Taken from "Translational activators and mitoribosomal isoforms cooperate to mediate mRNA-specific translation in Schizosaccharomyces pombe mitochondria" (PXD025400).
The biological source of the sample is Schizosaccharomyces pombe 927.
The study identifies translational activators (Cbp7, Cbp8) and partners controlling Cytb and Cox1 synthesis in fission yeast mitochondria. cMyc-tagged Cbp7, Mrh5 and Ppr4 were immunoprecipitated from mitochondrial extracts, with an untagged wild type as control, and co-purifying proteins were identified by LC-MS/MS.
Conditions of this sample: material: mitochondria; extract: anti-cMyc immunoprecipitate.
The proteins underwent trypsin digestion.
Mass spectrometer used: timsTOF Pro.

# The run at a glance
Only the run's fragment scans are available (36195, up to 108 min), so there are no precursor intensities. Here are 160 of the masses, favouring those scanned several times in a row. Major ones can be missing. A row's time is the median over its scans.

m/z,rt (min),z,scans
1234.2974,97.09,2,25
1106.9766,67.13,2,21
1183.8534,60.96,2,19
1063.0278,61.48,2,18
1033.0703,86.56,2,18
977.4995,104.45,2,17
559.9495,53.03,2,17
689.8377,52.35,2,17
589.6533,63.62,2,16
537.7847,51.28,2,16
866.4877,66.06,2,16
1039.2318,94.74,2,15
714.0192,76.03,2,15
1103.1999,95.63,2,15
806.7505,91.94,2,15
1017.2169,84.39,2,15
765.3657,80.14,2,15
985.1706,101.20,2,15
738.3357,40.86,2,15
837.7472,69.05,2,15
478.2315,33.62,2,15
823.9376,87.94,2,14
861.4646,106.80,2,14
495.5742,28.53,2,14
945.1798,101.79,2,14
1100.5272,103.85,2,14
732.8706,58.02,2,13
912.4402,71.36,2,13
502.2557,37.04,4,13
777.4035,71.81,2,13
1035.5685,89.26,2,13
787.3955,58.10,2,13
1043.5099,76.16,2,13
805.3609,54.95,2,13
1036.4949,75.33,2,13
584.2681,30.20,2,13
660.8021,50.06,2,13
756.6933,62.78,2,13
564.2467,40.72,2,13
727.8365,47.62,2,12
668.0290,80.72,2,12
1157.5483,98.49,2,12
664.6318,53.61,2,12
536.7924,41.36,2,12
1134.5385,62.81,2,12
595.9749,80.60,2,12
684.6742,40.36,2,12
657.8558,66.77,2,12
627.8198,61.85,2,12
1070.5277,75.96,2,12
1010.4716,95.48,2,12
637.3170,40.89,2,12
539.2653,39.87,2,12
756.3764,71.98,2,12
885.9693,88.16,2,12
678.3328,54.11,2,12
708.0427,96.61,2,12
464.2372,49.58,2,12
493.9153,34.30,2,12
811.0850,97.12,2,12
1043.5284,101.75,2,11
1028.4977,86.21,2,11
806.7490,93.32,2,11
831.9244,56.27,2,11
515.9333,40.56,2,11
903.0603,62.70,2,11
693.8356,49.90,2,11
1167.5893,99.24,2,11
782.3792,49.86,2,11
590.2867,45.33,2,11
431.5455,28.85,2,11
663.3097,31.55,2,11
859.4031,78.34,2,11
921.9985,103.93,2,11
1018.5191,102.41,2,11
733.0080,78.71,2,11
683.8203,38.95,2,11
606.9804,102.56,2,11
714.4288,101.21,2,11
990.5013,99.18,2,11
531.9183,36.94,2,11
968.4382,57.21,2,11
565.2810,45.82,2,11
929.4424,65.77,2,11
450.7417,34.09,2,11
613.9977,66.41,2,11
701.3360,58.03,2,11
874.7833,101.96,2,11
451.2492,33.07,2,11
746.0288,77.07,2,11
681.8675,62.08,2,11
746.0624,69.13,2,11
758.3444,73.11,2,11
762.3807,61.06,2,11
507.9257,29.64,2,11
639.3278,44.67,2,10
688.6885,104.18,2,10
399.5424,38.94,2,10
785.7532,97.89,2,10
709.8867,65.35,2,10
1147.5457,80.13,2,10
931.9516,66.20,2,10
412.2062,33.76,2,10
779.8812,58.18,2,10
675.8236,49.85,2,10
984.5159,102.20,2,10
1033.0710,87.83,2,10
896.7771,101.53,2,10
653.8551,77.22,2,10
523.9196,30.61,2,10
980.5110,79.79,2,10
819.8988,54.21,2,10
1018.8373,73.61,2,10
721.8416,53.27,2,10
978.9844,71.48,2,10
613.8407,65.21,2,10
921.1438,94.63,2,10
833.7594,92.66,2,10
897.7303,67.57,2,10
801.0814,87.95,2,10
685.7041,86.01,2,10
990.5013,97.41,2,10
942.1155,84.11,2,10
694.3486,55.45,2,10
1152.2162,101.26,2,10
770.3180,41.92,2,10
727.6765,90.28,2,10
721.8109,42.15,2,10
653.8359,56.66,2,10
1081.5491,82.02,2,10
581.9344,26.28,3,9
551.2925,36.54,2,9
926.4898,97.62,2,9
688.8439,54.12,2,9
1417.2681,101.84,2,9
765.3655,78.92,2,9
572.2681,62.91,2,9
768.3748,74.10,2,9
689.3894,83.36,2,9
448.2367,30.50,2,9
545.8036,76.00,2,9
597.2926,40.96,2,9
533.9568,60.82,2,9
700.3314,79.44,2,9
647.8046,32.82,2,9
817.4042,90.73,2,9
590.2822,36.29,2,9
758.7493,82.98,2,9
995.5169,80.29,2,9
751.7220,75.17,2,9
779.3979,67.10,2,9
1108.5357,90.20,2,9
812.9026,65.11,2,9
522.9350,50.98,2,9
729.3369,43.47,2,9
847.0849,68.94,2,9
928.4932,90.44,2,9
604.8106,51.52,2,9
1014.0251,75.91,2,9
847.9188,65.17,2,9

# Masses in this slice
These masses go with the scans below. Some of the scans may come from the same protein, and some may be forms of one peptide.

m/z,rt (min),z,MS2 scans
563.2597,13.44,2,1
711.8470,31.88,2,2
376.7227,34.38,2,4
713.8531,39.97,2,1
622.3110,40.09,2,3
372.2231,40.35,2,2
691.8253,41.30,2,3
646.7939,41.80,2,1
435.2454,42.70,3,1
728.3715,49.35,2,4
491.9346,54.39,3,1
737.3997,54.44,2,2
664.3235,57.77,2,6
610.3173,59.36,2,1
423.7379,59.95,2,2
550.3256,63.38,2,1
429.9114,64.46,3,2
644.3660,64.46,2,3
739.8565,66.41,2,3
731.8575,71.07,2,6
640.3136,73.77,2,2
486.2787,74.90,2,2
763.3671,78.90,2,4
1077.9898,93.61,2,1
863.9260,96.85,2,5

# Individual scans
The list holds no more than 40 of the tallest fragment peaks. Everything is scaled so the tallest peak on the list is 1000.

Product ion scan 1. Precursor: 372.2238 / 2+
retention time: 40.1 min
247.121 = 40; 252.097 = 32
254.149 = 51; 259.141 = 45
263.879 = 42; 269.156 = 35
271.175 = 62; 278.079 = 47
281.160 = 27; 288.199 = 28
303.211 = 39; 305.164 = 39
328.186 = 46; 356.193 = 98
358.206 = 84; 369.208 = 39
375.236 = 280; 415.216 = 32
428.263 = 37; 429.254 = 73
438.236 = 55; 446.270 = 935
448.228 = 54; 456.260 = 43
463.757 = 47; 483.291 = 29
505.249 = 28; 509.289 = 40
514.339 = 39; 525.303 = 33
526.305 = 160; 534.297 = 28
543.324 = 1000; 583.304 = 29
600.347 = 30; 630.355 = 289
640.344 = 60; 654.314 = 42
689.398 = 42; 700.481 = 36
Top hit: LSPASLR [confident]
Ions assigned: 543.324 y5 | 446.270 y4 | 630.355 y6 | 375.236 y3 | 526.305 y5-NH3 | 358.206 y3-NH3 | 429.254 y4-NH3 | 271.175 y2-NH3 | 438.236 b5-H2O | 369.208 b4 | 428.263 y4-H2O | 288.199 y2

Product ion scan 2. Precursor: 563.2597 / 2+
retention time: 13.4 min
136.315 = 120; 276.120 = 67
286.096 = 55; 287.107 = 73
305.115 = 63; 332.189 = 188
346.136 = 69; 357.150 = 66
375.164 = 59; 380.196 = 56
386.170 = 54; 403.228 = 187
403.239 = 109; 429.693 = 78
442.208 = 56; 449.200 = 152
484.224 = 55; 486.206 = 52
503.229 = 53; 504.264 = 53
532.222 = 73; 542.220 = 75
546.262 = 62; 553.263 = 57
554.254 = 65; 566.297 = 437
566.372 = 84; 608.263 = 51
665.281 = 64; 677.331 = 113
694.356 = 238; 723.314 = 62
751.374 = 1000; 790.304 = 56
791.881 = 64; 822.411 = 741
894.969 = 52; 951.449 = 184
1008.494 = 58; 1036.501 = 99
Top hit: SSEAGQYAGQK [confident]
Ions assigned: 751.374 y7 | 822.411 y8 | 566.297 y5 | 694.356 y6 | 332.189 y3 | 403.228 y4 | 951.449 y9 | 677.331 y6-NH3 | 542.220 b6-H2O | 276.120 a3 | 554.254 precursor-H2O^2 | 386.170 internal-EAGQ

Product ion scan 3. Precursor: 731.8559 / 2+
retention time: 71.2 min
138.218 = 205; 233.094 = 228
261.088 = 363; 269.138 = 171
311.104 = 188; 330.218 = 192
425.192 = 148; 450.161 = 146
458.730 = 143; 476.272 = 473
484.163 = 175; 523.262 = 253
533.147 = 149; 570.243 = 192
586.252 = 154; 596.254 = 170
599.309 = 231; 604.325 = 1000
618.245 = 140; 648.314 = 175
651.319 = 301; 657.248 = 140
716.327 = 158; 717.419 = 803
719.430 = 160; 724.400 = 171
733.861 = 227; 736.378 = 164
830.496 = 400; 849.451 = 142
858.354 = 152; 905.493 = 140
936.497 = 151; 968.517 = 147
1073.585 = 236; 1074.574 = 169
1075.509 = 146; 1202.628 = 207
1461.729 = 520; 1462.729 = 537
Top hit: MEEGGELLQEISK [confident]
Ions assigned: 604.325 y5 | 717.419 y6 | 476.272 y4 | 830.496 y7 | 261.088 b2 | 1073.585 y10 | 233.094 a2 | 1202.628 y11

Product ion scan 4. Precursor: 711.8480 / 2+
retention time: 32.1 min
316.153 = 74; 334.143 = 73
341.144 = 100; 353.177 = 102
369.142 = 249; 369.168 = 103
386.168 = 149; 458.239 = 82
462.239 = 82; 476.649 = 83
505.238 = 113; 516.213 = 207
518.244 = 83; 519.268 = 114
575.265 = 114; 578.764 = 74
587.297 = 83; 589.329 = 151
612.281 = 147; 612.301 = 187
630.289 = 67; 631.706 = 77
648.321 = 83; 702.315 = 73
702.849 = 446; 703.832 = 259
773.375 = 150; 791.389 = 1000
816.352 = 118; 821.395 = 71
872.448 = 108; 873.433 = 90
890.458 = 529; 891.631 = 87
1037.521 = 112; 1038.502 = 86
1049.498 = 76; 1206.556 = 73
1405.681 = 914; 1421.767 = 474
Top hit: QAGEFVSDKAGDAK [probable]
Ions assigned: 791.389 y8 | 890.458 y9 | 702.849 precursor-H2O^2 | 369.142 b4-NH3 | 516.213 b5-NH3 | 612.301 y12^2 | 589.329 y6 | 773.375 y8-H2O | 386.168 b4 | 816.352 b8-H2O | 519.268 y10^2 | 575.265 y11-NH3^2 | 1037.521 y10 | 872.448 y9-H2O | 873.433 y9-NH3 | 316.153 y3-NH3 | 1206.556 y12-NH3 | 702.315 b7-NH3 | 630.289 b13-NH3^2

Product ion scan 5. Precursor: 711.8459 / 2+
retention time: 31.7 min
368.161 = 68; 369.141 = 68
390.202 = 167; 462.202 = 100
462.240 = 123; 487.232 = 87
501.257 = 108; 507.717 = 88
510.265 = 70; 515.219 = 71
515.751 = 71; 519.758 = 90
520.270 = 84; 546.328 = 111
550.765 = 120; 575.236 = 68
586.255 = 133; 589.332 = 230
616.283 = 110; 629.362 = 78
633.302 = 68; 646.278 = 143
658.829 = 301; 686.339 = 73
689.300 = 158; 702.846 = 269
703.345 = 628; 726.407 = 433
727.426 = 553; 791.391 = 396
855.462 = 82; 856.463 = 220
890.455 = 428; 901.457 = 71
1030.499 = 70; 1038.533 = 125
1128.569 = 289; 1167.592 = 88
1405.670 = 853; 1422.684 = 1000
Same precursor as scan 4 and at about the same time. The peaks in common include scan 4's y6, y8 and y9.
Top hit: QAGEFVSDKAGDAK [probable]
Ions assigned: 1422.684 precursor | 703.345 precursor-NH3^2 | 890.455 y9 | 791.391 y8 | 702.846 precursor-H2O^2 | 589.332 y6 | 390.202 y4 | 686.339 y7-H2O | 515.219 b5-H2O | 510.265 y10-H2O^2 | 368.161 b4-H2O | 369.141 b4-NH3

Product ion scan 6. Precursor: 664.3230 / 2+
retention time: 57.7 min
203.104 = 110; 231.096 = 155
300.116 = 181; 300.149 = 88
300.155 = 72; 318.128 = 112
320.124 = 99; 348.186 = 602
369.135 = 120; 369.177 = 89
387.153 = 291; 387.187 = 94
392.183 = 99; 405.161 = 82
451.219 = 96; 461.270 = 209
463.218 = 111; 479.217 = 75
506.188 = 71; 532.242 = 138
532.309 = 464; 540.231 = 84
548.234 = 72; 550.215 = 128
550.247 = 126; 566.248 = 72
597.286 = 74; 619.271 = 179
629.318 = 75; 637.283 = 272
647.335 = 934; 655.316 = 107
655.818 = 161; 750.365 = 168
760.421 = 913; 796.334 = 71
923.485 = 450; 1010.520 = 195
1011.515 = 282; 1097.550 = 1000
Top hit: TESSYLDAISNK [confident]
Ions assigned: 1097.550 y10 | 647.335 y6 | 760.421 y7 | 348.186 y3 | 532.309 y5 | 923.485 y8 | 387.153 b4-H2O | 461.270 y4 | 1010.520 y9 | 300.116 b3-H2O | 655.818 precursor-NH3^2 | 231.096 b2 | 550.215 b5-H2O | 318.128 b3 | 463.218 internal-YLDA | 203.104 a2 | 655.316 precursor-H2O^2 | 392.183 internal-YLD | 451.219 internal-SSYL | 387.187 internal-DAIS | 405.161 b4 | 479.217 internal-SYLD | 629.318 y6-H2O | 300.155 internal-LDA | 796.334 b7

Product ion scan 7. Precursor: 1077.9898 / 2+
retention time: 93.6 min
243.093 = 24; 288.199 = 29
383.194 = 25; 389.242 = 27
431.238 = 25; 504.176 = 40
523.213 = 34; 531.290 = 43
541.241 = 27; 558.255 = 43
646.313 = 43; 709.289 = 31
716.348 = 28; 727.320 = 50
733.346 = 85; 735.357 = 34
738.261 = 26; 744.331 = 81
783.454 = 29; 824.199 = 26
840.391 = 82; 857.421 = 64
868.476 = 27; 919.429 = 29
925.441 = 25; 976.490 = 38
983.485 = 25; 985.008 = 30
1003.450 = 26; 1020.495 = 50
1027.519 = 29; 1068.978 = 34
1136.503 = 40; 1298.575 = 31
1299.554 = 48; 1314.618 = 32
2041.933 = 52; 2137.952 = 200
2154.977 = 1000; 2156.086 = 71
Top hit: LGNTGDWIYDTWSDNELR [confident]
Ions assigned: 2154.977 precursor | 733.346 y6 | 840.391 b8-NH3 | 744.331 b7 | 857.421 b8 | 1020.495 b9 | 646.313 y5 | 531.290 y4 | 558.255 b6 | 1068.978 precursor-H2O^2 | 1298.575 y10 | 288.199 y2 | 919.429 y7 | 1003.450 b9-NH3

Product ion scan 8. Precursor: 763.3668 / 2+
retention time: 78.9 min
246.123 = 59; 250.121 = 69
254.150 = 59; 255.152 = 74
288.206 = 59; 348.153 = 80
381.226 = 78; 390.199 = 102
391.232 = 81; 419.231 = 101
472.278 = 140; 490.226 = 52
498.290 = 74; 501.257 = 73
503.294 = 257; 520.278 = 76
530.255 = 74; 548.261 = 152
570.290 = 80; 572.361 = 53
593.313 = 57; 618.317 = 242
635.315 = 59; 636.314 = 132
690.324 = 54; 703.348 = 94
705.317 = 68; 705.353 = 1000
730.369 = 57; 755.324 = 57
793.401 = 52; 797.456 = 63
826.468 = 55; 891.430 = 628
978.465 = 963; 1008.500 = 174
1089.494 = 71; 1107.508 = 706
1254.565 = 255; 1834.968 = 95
Top hit: ASLFESWSDSQLR [confident]
Ions assigned: 705.353 y6 | 978.465 y8 | 1107.508 y9 | 891.430 y7 | 503.294 y4 | 1254.565 y10 | 618.317 y5 | 548.261 b5 | 390.199 internal-LFE | 419.231 b4 | 391.232 a4 | 520.278 a5 | 530.255 b5-H2O | 1089.494 y9-H2O | 254.150 b3-H2O | 288.206 y2 | 635.315 b6

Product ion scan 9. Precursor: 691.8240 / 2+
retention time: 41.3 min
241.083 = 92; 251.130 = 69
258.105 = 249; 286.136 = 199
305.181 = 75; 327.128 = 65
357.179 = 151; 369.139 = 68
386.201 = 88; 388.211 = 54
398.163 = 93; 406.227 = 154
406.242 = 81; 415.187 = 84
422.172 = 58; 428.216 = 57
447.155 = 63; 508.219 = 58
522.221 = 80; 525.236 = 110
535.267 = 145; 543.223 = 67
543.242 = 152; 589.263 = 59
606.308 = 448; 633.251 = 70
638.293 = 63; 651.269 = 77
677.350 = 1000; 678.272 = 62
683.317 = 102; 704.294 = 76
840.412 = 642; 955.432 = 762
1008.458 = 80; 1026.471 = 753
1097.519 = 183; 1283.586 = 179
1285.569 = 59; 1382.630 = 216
Top hit: VGEAADYAAETASK [confident]
Ions assigned: 677.350 y7 | 955.432 y9 | 1026.471 y10 | 840.412 y8 | 606.308 y6 | 286.136 b3 | 1097.519 y11 | 1283.586 y13 | 406.227 y4 | 543.242 b6 | 357.179 b4 | 535.267 y5 | 525.236 b6-H2O | 683.317 precursor-NH3^2 | 1008.458 y10-H2O | 305.181 y3 | 428.216 b5 | 388.211 y4-H2O

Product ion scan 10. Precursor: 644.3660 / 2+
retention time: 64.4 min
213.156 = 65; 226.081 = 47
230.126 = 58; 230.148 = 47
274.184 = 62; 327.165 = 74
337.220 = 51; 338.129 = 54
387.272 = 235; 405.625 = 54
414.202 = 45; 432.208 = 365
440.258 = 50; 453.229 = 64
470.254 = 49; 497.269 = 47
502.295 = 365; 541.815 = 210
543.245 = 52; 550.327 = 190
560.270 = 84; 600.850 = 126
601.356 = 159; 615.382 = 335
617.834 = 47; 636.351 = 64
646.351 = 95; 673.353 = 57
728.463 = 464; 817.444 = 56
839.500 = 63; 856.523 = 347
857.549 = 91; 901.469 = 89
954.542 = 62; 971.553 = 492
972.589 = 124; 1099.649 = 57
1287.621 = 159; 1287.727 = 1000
Top hit: STKDQLLDLVR [confident]
Ions assigned: 1287.727 precursor | 971.553 y8 | 728.463 y6 | 432.208 b4 | 502.295 y4 | 856.523 y7 | 615.382 y5 | 387.272 y3 | 541.815 y9-NH3^2 | 550.327 y9^2 | 601.356 y10^2 M+1 | 600.850 y10^2 | 901.469 b8 | 560.270 b5 | 839.500 y7-NH3 | 274.184 y2 | 1099.649 y9 | 673.353 b6 | 543.245 b5-NH3 | 230.148 internal-TK | 414.202 b4-H2O

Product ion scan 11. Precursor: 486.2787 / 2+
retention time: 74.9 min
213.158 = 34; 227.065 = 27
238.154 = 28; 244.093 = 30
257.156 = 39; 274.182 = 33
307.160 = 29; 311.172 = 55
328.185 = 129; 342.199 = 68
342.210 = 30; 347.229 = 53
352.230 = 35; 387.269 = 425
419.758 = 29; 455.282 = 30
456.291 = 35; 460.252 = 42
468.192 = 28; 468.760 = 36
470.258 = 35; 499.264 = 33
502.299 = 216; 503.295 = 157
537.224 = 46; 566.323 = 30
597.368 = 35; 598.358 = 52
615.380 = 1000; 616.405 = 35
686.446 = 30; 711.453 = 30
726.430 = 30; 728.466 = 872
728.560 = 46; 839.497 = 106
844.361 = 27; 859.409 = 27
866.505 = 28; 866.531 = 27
Against scan 10, this peptide measures about 316.17 Da lighter. Recurring here: scan 10's y3, y4, y5 and y6. Shifted by that mass: that scan's b5 to 244.093 (b2 here).
Top hit: DQLLDLVR [confident]
Ions assigned: 615.380 y5 | 728.466 y6 | 387.269 y3 | 502.299 y4 | 328.185 internal-DLV | 839.497 y7-NH3 | 342.199 internal-LLD | 598.358 y5-NH3 | 470.258 b4 | 597.368 y5-H2O | 213.158 internal-LV | 455.282 internal-LLDL | 244.093 b2 | 711.453 y6-NH3 | 419.758 y7-H2O^2 | 227.065 b2-NH3

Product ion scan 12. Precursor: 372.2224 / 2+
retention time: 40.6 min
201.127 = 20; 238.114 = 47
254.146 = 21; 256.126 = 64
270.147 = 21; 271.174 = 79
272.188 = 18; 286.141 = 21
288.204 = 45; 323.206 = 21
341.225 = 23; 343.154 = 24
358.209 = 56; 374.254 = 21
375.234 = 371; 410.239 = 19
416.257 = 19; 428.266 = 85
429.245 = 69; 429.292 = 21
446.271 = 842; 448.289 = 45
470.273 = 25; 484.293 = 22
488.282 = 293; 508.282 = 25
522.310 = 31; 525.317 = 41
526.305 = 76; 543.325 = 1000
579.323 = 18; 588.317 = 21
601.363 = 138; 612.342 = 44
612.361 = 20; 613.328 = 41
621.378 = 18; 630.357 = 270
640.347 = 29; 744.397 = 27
The same precursor as scan 1 and at about the same time. Recurring here: scan 1's y2, y3, y4, y5 and y6.
Top hit: LSPASLR [confident]
Ions assigned: 543.325 y5 | 446.271 y4 | 375.234 y3 | 630.357 y6 | 428.266 y4-H2O | 271.174 y2-NH3 | 526.305 y5-NH3 | 429.245 y4-NH3 | 358.209 y3-NH3 | 288.204 y2 | 612.342 y6-H2O | 525.317 y5-H2O | 613.328 y6-NH3

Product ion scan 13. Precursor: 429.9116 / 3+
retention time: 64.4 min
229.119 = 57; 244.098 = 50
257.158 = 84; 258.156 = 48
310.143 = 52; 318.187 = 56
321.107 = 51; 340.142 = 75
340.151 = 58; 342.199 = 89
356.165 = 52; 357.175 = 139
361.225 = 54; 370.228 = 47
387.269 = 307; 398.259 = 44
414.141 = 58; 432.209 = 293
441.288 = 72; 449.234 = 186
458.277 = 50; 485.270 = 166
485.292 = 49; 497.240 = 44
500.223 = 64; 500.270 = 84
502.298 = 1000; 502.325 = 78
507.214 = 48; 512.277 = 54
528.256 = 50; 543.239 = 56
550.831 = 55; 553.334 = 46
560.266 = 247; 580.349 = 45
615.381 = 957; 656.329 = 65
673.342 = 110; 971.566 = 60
Same neutral mass as scan 10, in a different charge state and at about the same time. Shared peaks include that scan's b4, b5, b6, y3, y4 and y5.
Top hit: STKDQLLDLVR [confident]
Ions assigned: 502.298 y4 | 615.381 y5 | 387.269 y3 | 432.209 b4 | 560.266 b5 | 485.270 y4-NH3 | 357.175 internal-DQL | 673.342 b6 | 342.199 internal-LLD | 257.158 y2-NH3 | 656.329 b6-NH3 | 229.119 internal-LD | 543.239 b5-NH3

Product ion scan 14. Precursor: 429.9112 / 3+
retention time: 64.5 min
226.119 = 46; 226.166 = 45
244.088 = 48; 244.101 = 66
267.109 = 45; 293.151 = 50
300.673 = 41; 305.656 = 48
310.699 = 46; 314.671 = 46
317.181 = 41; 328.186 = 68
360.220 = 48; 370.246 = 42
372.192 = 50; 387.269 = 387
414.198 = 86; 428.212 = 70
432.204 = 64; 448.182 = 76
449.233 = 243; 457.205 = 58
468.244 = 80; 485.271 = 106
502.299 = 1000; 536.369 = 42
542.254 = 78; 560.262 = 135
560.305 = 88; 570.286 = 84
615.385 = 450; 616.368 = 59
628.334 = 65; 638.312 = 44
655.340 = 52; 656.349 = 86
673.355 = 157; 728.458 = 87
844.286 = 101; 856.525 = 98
The same precursor as scan 13 and at about the same time. Shared peaks include that scan's b4, b5, b6, y3, y4 and y5.
Top hit: STKDQLLDLVR [confident]
Ions assigned: 502.299 y4 | 615.385 y5 | 387.269 y3 | 673.355 b6 | 560.262 b5 | 485.271 y4-NH3 | 856.525 y7 | 728.458 y6 | 414.198 b4-H2O | 542.254 b5-H2O | 328.186 internal-DLV | 432.204 b4 | 655.340 b6-H2O | 370.246 y3-NH3 | 317.181 b3

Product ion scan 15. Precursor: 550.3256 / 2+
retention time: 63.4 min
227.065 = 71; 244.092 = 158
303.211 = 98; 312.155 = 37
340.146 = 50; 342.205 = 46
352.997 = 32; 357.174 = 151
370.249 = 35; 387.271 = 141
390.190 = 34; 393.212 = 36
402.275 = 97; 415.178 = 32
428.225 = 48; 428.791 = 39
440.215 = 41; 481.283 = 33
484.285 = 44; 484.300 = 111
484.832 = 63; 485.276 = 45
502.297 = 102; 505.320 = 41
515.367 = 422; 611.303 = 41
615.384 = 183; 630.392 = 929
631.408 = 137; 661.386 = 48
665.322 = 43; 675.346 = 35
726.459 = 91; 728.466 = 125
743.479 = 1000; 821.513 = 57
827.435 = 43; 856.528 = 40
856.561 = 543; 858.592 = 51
Compared with scan 11, this peptide measures about 128.09 Da heavier. The peaks in common include scan 11's b2. Moved by the same mass: scan 11's y3 to 515.367 (y4 here), y4 to 630.392 (y5 here), y5 to 743.479 (y6 here), y6 to 856.561 (y7 here).
Top hit: DQLLDLVRK [confident]
Ions assigned: 743.479 y6 | 630.392 y5 | 856.561 y7 | 515.367 y4 | 244.092 b2 | 357.174 b3 | 484.300 y8-NH3^2 | 303.211 y2 | 402.275 y3 | 726.459 y6-NH3 | 227.065 b2-NH3 | 340.146 b3-NH3 | 484.285 internal-DLVR | 428.791 y7^2

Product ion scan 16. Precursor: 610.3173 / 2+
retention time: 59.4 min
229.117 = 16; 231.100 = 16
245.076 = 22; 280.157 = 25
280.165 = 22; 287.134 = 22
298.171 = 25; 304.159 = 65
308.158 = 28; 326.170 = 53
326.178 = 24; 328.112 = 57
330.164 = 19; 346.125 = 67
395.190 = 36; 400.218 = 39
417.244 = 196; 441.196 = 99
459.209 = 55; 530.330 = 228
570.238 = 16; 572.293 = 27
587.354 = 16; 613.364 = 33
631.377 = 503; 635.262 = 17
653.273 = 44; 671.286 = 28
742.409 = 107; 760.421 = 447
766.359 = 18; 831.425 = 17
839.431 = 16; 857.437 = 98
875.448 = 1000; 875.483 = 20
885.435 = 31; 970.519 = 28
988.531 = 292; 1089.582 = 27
Top hit: ETIDETIIER with an M+1 precursor [confident]
Ions assigned: 875.448 y7 | 631.377 y5 | 760.421 y6 | 988.531 y8 | 530.330 y4 | 417.244 y3 | 742.409 y6-H2O | 441.196 b4-H2O | 857.437 y7-H2O | 346.125 internal-DET | 304.159 y2 | 328.112 internal-DET-H2O | 459.209 b4 | 326.170 b3-H2O | 400.218 y3-NH3 | 613.364 y5-H2O | 671.286 b6-H2O | 970.519 y8-H2O | 1089.582 y9 | 287.134 y2-NH3 | 245.076 internal-DE | 330.164 internal-TID | 570.238 b5-H2O | 231.100 b2 | 229.117 internal-ID

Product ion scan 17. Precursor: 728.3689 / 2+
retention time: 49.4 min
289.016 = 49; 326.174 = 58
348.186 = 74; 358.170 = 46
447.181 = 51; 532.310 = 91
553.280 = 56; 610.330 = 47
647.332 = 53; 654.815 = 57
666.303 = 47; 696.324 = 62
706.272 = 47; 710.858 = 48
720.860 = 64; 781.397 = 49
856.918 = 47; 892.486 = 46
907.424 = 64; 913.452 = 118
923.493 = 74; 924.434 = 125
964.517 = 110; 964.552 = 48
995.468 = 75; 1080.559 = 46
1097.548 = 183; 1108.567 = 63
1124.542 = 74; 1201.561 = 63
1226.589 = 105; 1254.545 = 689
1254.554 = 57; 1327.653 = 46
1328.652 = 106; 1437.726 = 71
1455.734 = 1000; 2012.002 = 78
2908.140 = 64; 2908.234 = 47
Against scan 6, this peptide measures about 128.09 Da heavier. Shared peaks include scan 6's y3, y5, y6, y8 and y10. Moved by the same mass: that scan's b7 to 924.434 (b8 here).
Top hit: KTESSYLDAISNK [confident]
Ions assigned: 1455.734 precursor | 1097.548 y10 | 924.434 b8 | 1226.589 y11 | 532.310 y5 | 995.468 b9 | 348.186 y3 | 923.493 y8 | 1108.567 b10 | 696.324 b6 | 647.332 y6 | 1080.559 a10 | 1327.653 y12

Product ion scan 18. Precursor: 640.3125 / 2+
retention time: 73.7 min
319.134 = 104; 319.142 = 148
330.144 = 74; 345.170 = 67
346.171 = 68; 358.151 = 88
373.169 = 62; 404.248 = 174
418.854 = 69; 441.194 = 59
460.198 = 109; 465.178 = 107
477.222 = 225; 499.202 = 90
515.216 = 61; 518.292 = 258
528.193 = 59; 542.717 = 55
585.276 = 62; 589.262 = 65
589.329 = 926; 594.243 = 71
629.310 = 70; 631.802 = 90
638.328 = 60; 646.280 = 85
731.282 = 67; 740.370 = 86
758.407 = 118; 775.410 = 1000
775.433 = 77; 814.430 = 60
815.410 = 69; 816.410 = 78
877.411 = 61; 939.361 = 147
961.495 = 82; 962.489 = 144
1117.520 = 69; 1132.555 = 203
Top hit: FGNWWANSGLK [confident]
Ions assigned: 775.410 y7 | 589.329 y6 | 518.292 y5 | 1132.555 y10 | 404.248 y4 | 319.142 b3 | 631.802 precursor-NH3^2 | 358.151 internal-GNW | 961.495 y8 | 330.144 internal-ANSG | 345.170 internal-WW-CO | 373.169 internal-WW

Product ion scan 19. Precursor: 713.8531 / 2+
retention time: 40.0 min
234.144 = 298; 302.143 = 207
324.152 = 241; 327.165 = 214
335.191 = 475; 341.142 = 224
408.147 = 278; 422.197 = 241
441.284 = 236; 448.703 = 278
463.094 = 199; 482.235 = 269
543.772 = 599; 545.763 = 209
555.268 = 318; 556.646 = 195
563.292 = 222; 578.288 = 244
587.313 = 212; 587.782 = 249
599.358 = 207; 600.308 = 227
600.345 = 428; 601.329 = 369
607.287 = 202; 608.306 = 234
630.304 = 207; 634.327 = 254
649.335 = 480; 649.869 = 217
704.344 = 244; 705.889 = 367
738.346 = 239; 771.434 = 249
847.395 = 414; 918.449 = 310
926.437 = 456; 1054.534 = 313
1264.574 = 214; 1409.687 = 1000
Top hit: ETAAKEYDALTSK [confident]
Ions assigned: 649.335 y12^2 | 335.191 y3 | 926.437 y8 | 1054.534 y9 | 234.144 y2 | 634.327 y6 | 563.292 y10^2 | 630.304 b6

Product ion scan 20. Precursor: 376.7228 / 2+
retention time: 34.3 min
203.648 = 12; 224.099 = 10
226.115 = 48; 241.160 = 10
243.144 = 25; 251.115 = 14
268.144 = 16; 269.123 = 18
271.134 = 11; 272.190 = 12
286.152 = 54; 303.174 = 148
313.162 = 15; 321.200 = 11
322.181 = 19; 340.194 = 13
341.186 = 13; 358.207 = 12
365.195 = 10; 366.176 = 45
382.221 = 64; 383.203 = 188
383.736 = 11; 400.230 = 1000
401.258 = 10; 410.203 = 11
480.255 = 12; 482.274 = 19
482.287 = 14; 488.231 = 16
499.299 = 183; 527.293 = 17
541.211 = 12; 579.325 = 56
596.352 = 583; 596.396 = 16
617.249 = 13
Top hit: GVPVPQR [confident]
Ions assigned: 400.230 y3 | 596.352 y5 | 383.203 y3-NH3 | 499.299 y4 | 303.174 y2 | 382.221 y3-H2O | 579.325 y5-NH3 | 286.152 y2-NH3 | 482.274 y4-NH3

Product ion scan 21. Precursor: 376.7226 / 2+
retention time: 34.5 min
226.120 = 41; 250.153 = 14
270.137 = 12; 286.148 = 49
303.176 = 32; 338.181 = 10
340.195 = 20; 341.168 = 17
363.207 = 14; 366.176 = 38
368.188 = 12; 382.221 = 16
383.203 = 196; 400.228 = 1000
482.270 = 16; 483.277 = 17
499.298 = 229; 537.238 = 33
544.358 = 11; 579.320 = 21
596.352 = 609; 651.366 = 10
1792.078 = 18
Same precursor as scan 20 and at about the same time. The peaks in common include that scan's y2, y3, y4 and y5.
Top hit: GVPVPQR [confident]
Ions assigned: 400.228 y3 | 596.352 y5 | 499.298 y4 | 383.203 y3-NH3 | 286.148 y2-NH3 | 226.120 internal-PQ | 303.176 y2 | 579.320 y5-NH3 | 382.221 y3-H2O | 482.270 y4-NH3 | 250.153 y4^2

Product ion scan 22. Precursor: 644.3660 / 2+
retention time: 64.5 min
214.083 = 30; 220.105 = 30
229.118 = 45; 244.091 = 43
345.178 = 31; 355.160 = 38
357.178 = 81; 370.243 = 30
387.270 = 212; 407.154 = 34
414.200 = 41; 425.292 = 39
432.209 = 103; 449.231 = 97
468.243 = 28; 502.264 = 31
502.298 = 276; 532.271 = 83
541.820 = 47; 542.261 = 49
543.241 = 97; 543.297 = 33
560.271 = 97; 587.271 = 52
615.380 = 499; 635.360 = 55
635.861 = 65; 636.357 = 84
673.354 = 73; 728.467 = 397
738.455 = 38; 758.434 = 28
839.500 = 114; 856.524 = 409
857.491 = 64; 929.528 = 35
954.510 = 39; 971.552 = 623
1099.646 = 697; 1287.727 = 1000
Same precursor as scan 10 and at about the same time. The peaks in common include that scan's b6, y3, y4, y5, y6, y7, y8 and y9.
Top hit: STKDQLLDLVR [confident]
Ions assigned: 1287.727 precursor | 1099.646 y9 | 971.552 y8 | 615.380 y5 | 856.524 y7 | 728.467 y6 | 502.298 y4 | 387.270 y3 | 839.500 y7-NH3 | 432.209 b4 | 560.271 b5 | 543.241 b5-NH3 | 636.357 precursor-H2O^2 M+2 | 532.271 a5 | 357.178 internal-DQL | 673.354 b6 | 635.861 precursor-H2O^2 M+1 | 635.360 precursor-H2O^2 | 542.261 b5-H2O | 229.118 internal-LD | 244.091 internal-DQ | 414.200 b4-H2O | 345.178 internal-TKD | 370.243 y3-NH3

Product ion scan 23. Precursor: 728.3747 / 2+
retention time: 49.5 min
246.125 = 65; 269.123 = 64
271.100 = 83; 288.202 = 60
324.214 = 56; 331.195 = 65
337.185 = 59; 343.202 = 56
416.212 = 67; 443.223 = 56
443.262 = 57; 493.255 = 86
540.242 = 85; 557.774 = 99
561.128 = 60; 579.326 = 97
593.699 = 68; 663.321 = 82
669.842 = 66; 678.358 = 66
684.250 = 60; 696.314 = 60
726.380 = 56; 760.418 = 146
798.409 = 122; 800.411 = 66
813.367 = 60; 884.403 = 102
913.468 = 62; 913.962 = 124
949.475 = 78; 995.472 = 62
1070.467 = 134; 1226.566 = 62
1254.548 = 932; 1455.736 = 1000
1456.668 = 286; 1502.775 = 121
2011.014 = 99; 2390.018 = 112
Same precursor as scan 17 and at about the same time. Shared peaks include scan 17's b6, b9 and y11.
Top hit: KTESSYLDAISNK [probable]
Ions assigned: 1455.736 precursor | 760.418 y7 | 331.195 a3 | 1226.566 y11 | 995.472 b9 | 696.314 b6 | 443.262 y4-H2O
Another precursor seems to contribute: SLPSGEASESFSEK (2+, m/z 727.84): 813.367 y7 | 884.403 y8 | 1070.467 y10 | 1254.548 y12

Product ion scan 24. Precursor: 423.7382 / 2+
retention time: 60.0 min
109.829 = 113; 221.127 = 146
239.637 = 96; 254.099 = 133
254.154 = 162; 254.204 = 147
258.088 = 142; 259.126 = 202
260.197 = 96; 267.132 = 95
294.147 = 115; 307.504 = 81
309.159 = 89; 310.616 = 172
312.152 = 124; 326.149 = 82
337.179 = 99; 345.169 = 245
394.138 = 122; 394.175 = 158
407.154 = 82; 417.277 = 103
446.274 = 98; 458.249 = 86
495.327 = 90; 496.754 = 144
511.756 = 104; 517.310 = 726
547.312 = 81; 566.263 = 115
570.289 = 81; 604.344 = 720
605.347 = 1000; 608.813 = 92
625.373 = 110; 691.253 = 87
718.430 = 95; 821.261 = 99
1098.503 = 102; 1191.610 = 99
Top hit: ELSAWIK [probable]
Ions assigned: 517.310 y4 | 604.344 y5 | 312.152 b3-H2O | 446.274 y3 | 260.197 y2

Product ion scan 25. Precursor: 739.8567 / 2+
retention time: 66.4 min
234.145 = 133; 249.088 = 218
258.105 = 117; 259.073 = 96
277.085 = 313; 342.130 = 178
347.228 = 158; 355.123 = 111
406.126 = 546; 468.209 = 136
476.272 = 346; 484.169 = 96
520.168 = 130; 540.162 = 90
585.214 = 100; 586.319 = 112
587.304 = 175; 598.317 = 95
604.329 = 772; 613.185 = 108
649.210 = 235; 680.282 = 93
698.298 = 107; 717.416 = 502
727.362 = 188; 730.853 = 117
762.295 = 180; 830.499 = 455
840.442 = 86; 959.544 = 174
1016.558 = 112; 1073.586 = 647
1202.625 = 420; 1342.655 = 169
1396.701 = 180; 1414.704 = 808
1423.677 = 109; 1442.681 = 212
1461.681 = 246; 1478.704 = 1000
Compared with scan 3, the neutral mass is about 16.00 Da heavier. The peaks in common include scan 3's y4, y5, y6, y7, y10 and y11. Moved by the same mass: that scan's b2 to 277.085.
Top hit: M[Oxidation]EEGGELLQEISK [confident]
Ions assigned: 1478.704 precursor | 604.329 y5 | 1073.586 y10 | 406.126 b3 | 717.416 y6 | 830.499 y7 | 1202.625 y11 | 476.272 y4 | 277.085 b2 | 649.210 b6 | 249.088 a2 | 762.295 b7 | 342.130 b3-CH4SO | 587.304 y5-NH3 | 959.544 y8 | 347.228 y3 | 234.145 y2 | 520.168 b5 | 730.853 precursor-H2O^2 | 1016.558 y9 | 586.319 y5-H2O | 698.298 b7-CH4SO | 585.214 b6-CH4SO | 259.073 b2-H2O

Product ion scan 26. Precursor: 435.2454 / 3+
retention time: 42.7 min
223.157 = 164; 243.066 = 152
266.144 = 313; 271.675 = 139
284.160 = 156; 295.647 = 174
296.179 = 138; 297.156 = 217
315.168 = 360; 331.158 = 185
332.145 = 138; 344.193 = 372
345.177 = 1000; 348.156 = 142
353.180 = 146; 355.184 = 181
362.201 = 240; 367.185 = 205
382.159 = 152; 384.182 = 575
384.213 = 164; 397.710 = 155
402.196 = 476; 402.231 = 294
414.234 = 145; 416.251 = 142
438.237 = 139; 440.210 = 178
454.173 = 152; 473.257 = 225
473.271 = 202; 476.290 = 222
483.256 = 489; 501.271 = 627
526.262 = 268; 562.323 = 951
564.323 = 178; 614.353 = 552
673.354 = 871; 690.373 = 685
Top hit: ADKSVLQSIQSK [confident]
Ions assigned: 345.177 y3-NH3 | 562.323 y5 | 673.354 y6-NH3 | 690.373 y6 | 501.271 b5 | 384.182 b4-H2O | 614.353 b6 | 483.256 b5-H2O | 402.196 b4 | 344.193 y3-H2O | 315.168 b3 | 402.231 y7^2 | 362.201 y3 | 297.156 b3-H2O | 473.271 a5

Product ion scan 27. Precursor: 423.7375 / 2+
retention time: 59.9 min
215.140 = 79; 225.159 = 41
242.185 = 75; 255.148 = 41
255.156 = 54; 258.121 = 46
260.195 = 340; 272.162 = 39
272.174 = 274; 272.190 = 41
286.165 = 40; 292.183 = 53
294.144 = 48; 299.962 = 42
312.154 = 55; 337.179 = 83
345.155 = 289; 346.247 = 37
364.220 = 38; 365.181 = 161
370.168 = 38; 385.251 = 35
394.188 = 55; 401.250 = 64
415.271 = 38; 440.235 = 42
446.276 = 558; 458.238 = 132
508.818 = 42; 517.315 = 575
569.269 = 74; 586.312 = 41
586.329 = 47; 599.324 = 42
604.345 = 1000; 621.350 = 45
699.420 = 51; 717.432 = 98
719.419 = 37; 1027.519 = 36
Same precursor as scan 24 and at about the same time. Recurring here: that scan's y2, y3, y4 and y5.
Top hit: ELSAWIK [confident]
Ions assigned: 604.345 y5 | 517.315 y4 | 446.276 y3 | 260.195 y2 | 345.155 internal-SAW | 458.238 internal-LSAW | 717.432 y6 | 215.140 a2 | 242.185 y2-H2O | 569.269 b5-H2O | 312.154 b3-H2O | 699.420 y6-H2O | 586.329 y5-H2O | 272.162 internal-LSA

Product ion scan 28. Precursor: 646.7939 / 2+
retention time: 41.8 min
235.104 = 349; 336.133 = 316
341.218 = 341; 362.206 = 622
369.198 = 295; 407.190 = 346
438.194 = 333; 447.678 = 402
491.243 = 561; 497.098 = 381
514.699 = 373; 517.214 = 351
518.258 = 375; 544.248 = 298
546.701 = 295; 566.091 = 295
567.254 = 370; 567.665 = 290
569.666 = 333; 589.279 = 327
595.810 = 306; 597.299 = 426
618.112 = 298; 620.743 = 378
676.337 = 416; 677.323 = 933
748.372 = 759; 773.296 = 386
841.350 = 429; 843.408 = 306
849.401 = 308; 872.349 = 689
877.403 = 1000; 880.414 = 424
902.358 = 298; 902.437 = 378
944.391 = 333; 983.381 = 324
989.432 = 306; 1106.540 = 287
Top hit: DATQEAWESQK [confident]
Ions assigned: 877.403 y7 | 677.323 y5 | 748.372 y6 | 362.206 y3 | 491.243 y4 | 589.279 y10^2

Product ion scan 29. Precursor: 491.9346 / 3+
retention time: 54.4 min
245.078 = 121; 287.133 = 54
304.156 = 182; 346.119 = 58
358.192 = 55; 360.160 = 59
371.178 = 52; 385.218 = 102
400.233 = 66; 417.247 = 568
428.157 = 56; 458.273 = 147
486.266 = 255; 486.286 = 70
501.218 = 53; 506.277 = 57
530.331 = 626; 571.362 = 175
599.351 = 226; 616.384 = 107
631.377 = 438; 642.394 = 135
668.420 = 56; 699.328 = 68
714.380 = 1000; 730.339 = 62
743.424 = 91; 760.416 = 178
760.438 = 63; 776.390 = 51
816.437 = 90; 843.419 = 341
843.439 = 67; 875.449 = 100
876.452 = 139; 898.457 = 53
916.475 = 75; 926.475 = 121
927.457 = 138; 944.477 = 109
Top hit: VRETIDETIIER [confident]
Ions assigned: 714.380 b6 | 530.331 y4 | 417.247 y3 | 631.377 y5 | 843.419 b7 | 486.266 b4 | 599.351 b5 | 304.156 y2 | 760.416 y6 | 458.273 a4 | 927.457 b8-NH3 | 245.078 internal-DE | 926.475 b8-H2O | 944.477 b8 | 385.218 b3 | 875.449 y7 | 916.475 a8 | 287.133 y2-NH3

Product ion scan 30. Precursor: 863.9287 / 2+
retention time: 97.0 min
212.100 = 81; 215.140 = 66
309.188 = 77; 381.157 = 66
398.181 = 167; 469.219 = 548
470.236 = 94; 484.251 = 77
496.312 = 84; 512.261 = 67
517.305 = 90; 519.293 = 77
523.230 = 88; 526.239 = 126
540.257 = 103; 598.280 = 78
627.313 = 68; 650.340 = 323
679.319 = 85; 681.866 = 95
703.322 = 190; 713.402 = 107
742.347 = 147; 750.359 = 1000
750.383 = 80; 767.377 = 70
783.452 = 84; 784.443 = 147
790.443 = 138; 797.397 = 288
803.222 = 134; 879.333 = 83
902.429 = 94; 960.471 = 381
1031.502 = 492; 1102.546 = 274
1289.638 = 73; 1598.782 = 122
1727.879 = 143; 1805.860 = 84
Top hit: GAVPNWAAYFDTLSSK [probable]
Ions assigned: 750.359 y13^2 | 469.219 internal-PNWA | 1031.502 y9 | 960.471 y8 | 650.340 y6 | 797.397 y7 | 1102.546 y10 | 703.322 internal-PNWAAY | 398.181 internal-PNW | 1598.782 y14 | 540.257 internal-PNWAA | 517.305 y5-H2O | 679.319 b7-NH3 | 767.377 b8 | 215.140 internal-TL

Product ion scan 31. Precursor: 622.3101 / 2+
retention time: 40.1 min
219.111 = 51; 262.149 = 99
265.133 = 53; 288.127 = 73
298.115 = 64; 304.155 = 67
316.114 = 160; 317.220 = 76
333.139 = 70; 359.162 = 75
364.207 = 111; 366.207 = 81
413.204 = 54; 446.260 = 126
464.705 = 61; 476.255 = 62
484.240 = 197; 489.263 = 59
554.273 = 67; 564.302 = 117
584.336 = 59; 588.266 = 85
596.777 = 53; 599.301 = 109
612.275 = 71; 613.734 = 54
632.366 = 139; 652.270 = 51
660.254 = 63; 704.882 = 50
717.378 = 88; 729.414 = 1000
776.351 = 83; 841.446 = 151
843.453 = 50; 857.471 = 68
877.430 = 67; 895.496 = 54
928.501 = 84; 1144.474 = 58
Top hit: ADEAQPSVEAVK [confident]
Ions assigned: 729.414 y7 | 484.240 internal-PSVEA | 316.114 b3 | 632.366 y6 | 446.260 y4 | 928.501 y9 | 317.220 y3 | 857.471 y8 | 413.204 internal-PSVE

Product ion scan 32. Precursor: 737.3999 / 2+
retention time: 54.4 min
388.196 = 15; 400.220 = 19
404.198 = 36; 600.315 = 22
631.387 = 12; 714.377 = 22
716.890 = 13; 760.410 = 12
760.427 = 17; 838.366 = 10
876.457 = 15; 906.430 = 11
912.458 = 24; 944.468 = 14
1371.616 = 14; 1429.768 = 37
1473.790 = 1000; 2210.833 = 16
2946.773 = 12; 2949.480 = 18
The same neutral mass as scan 29, in a different charge state and at about the same time. Shared peaks include scan 29's b6, b8, y5 and y6.
Top hit: VRETIDETIIER [probable]
Ions assigned: 1473.790 precursor | 714.377 b6 | 400.220 y3-NH3 | 760.427 y6 | 944.468 b8 | 631.387 y5

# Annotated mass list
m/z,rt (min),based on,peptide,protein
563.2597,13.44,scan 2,SSEAGQYAGQK,ish1
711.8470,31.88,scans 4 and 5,QAGEFVSDKAGDAK,ish1
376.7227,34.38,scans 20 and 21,GVPVPQR,ish1
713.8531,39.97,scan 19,ETAAKEYDALTSK,ish1
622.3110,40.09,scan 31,ADEAQPSVEAVK,ish1
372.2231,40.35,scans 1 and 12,LSPASLR,ish1
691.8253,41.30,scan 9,VGEAADYAAETASK,ish1
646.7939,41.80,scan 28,DATQEAWESQK,ish1
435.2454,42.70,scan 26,ADKSVLQSIQSK,ish1
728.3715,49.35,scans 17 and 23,KTESSYLDAISNK,ish1
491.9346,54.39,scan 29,VRETIDETIIER,ish1
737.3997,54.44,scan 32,VRETIDETIIER,ish1
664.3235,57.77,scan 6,TESSYLDAISNK,ish1
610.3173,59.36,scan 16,ETIDETIIER with an M+1 precursor,ish1
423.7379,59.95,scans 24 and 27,ELSAWIK,ish1
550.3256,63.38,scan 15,DQLLDLVRK,ish1
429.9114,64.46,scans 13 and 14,STKDQLLDLVR,ish1
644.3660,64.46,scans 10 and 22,STKDQLLDLVR,ish1
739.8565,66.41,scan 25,M[Oxidation]EEGGELLQEISK,ish1
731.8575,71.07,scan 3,MEEGGELLQEISK,ish1
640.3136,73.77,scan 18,FGNWWANSGLK,ish1
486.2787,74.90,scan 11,DQLLDLVR,ish1
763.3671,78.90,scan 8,ASLFESWSDSQLR,ish1
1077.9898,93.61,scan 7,LGNTGDWIYDTWSDNELR,ish1
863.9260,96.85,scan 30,GAVPNWAAYFDTLSSK,ish1

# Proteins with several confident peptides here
- Scans 1, 2, 3, 4, 5, 6, 7, 8, 9, 10, 11, 12, 13, 14, 15, 16, 17, 18, 19, 20, 21, 22, 23, 24, 25, 26, 27, 28, 29, 30, 31 and 32: 22 peptides of Stress response protein ish1 (ish1, Q9Y7X6). These scans cover residues 85-97, 114-137, 159-196, 228-239, 248-261, 268-291, 296-306, 427-440, 449-460, 474-492, 497-519 and 553-564 of its 684 residues.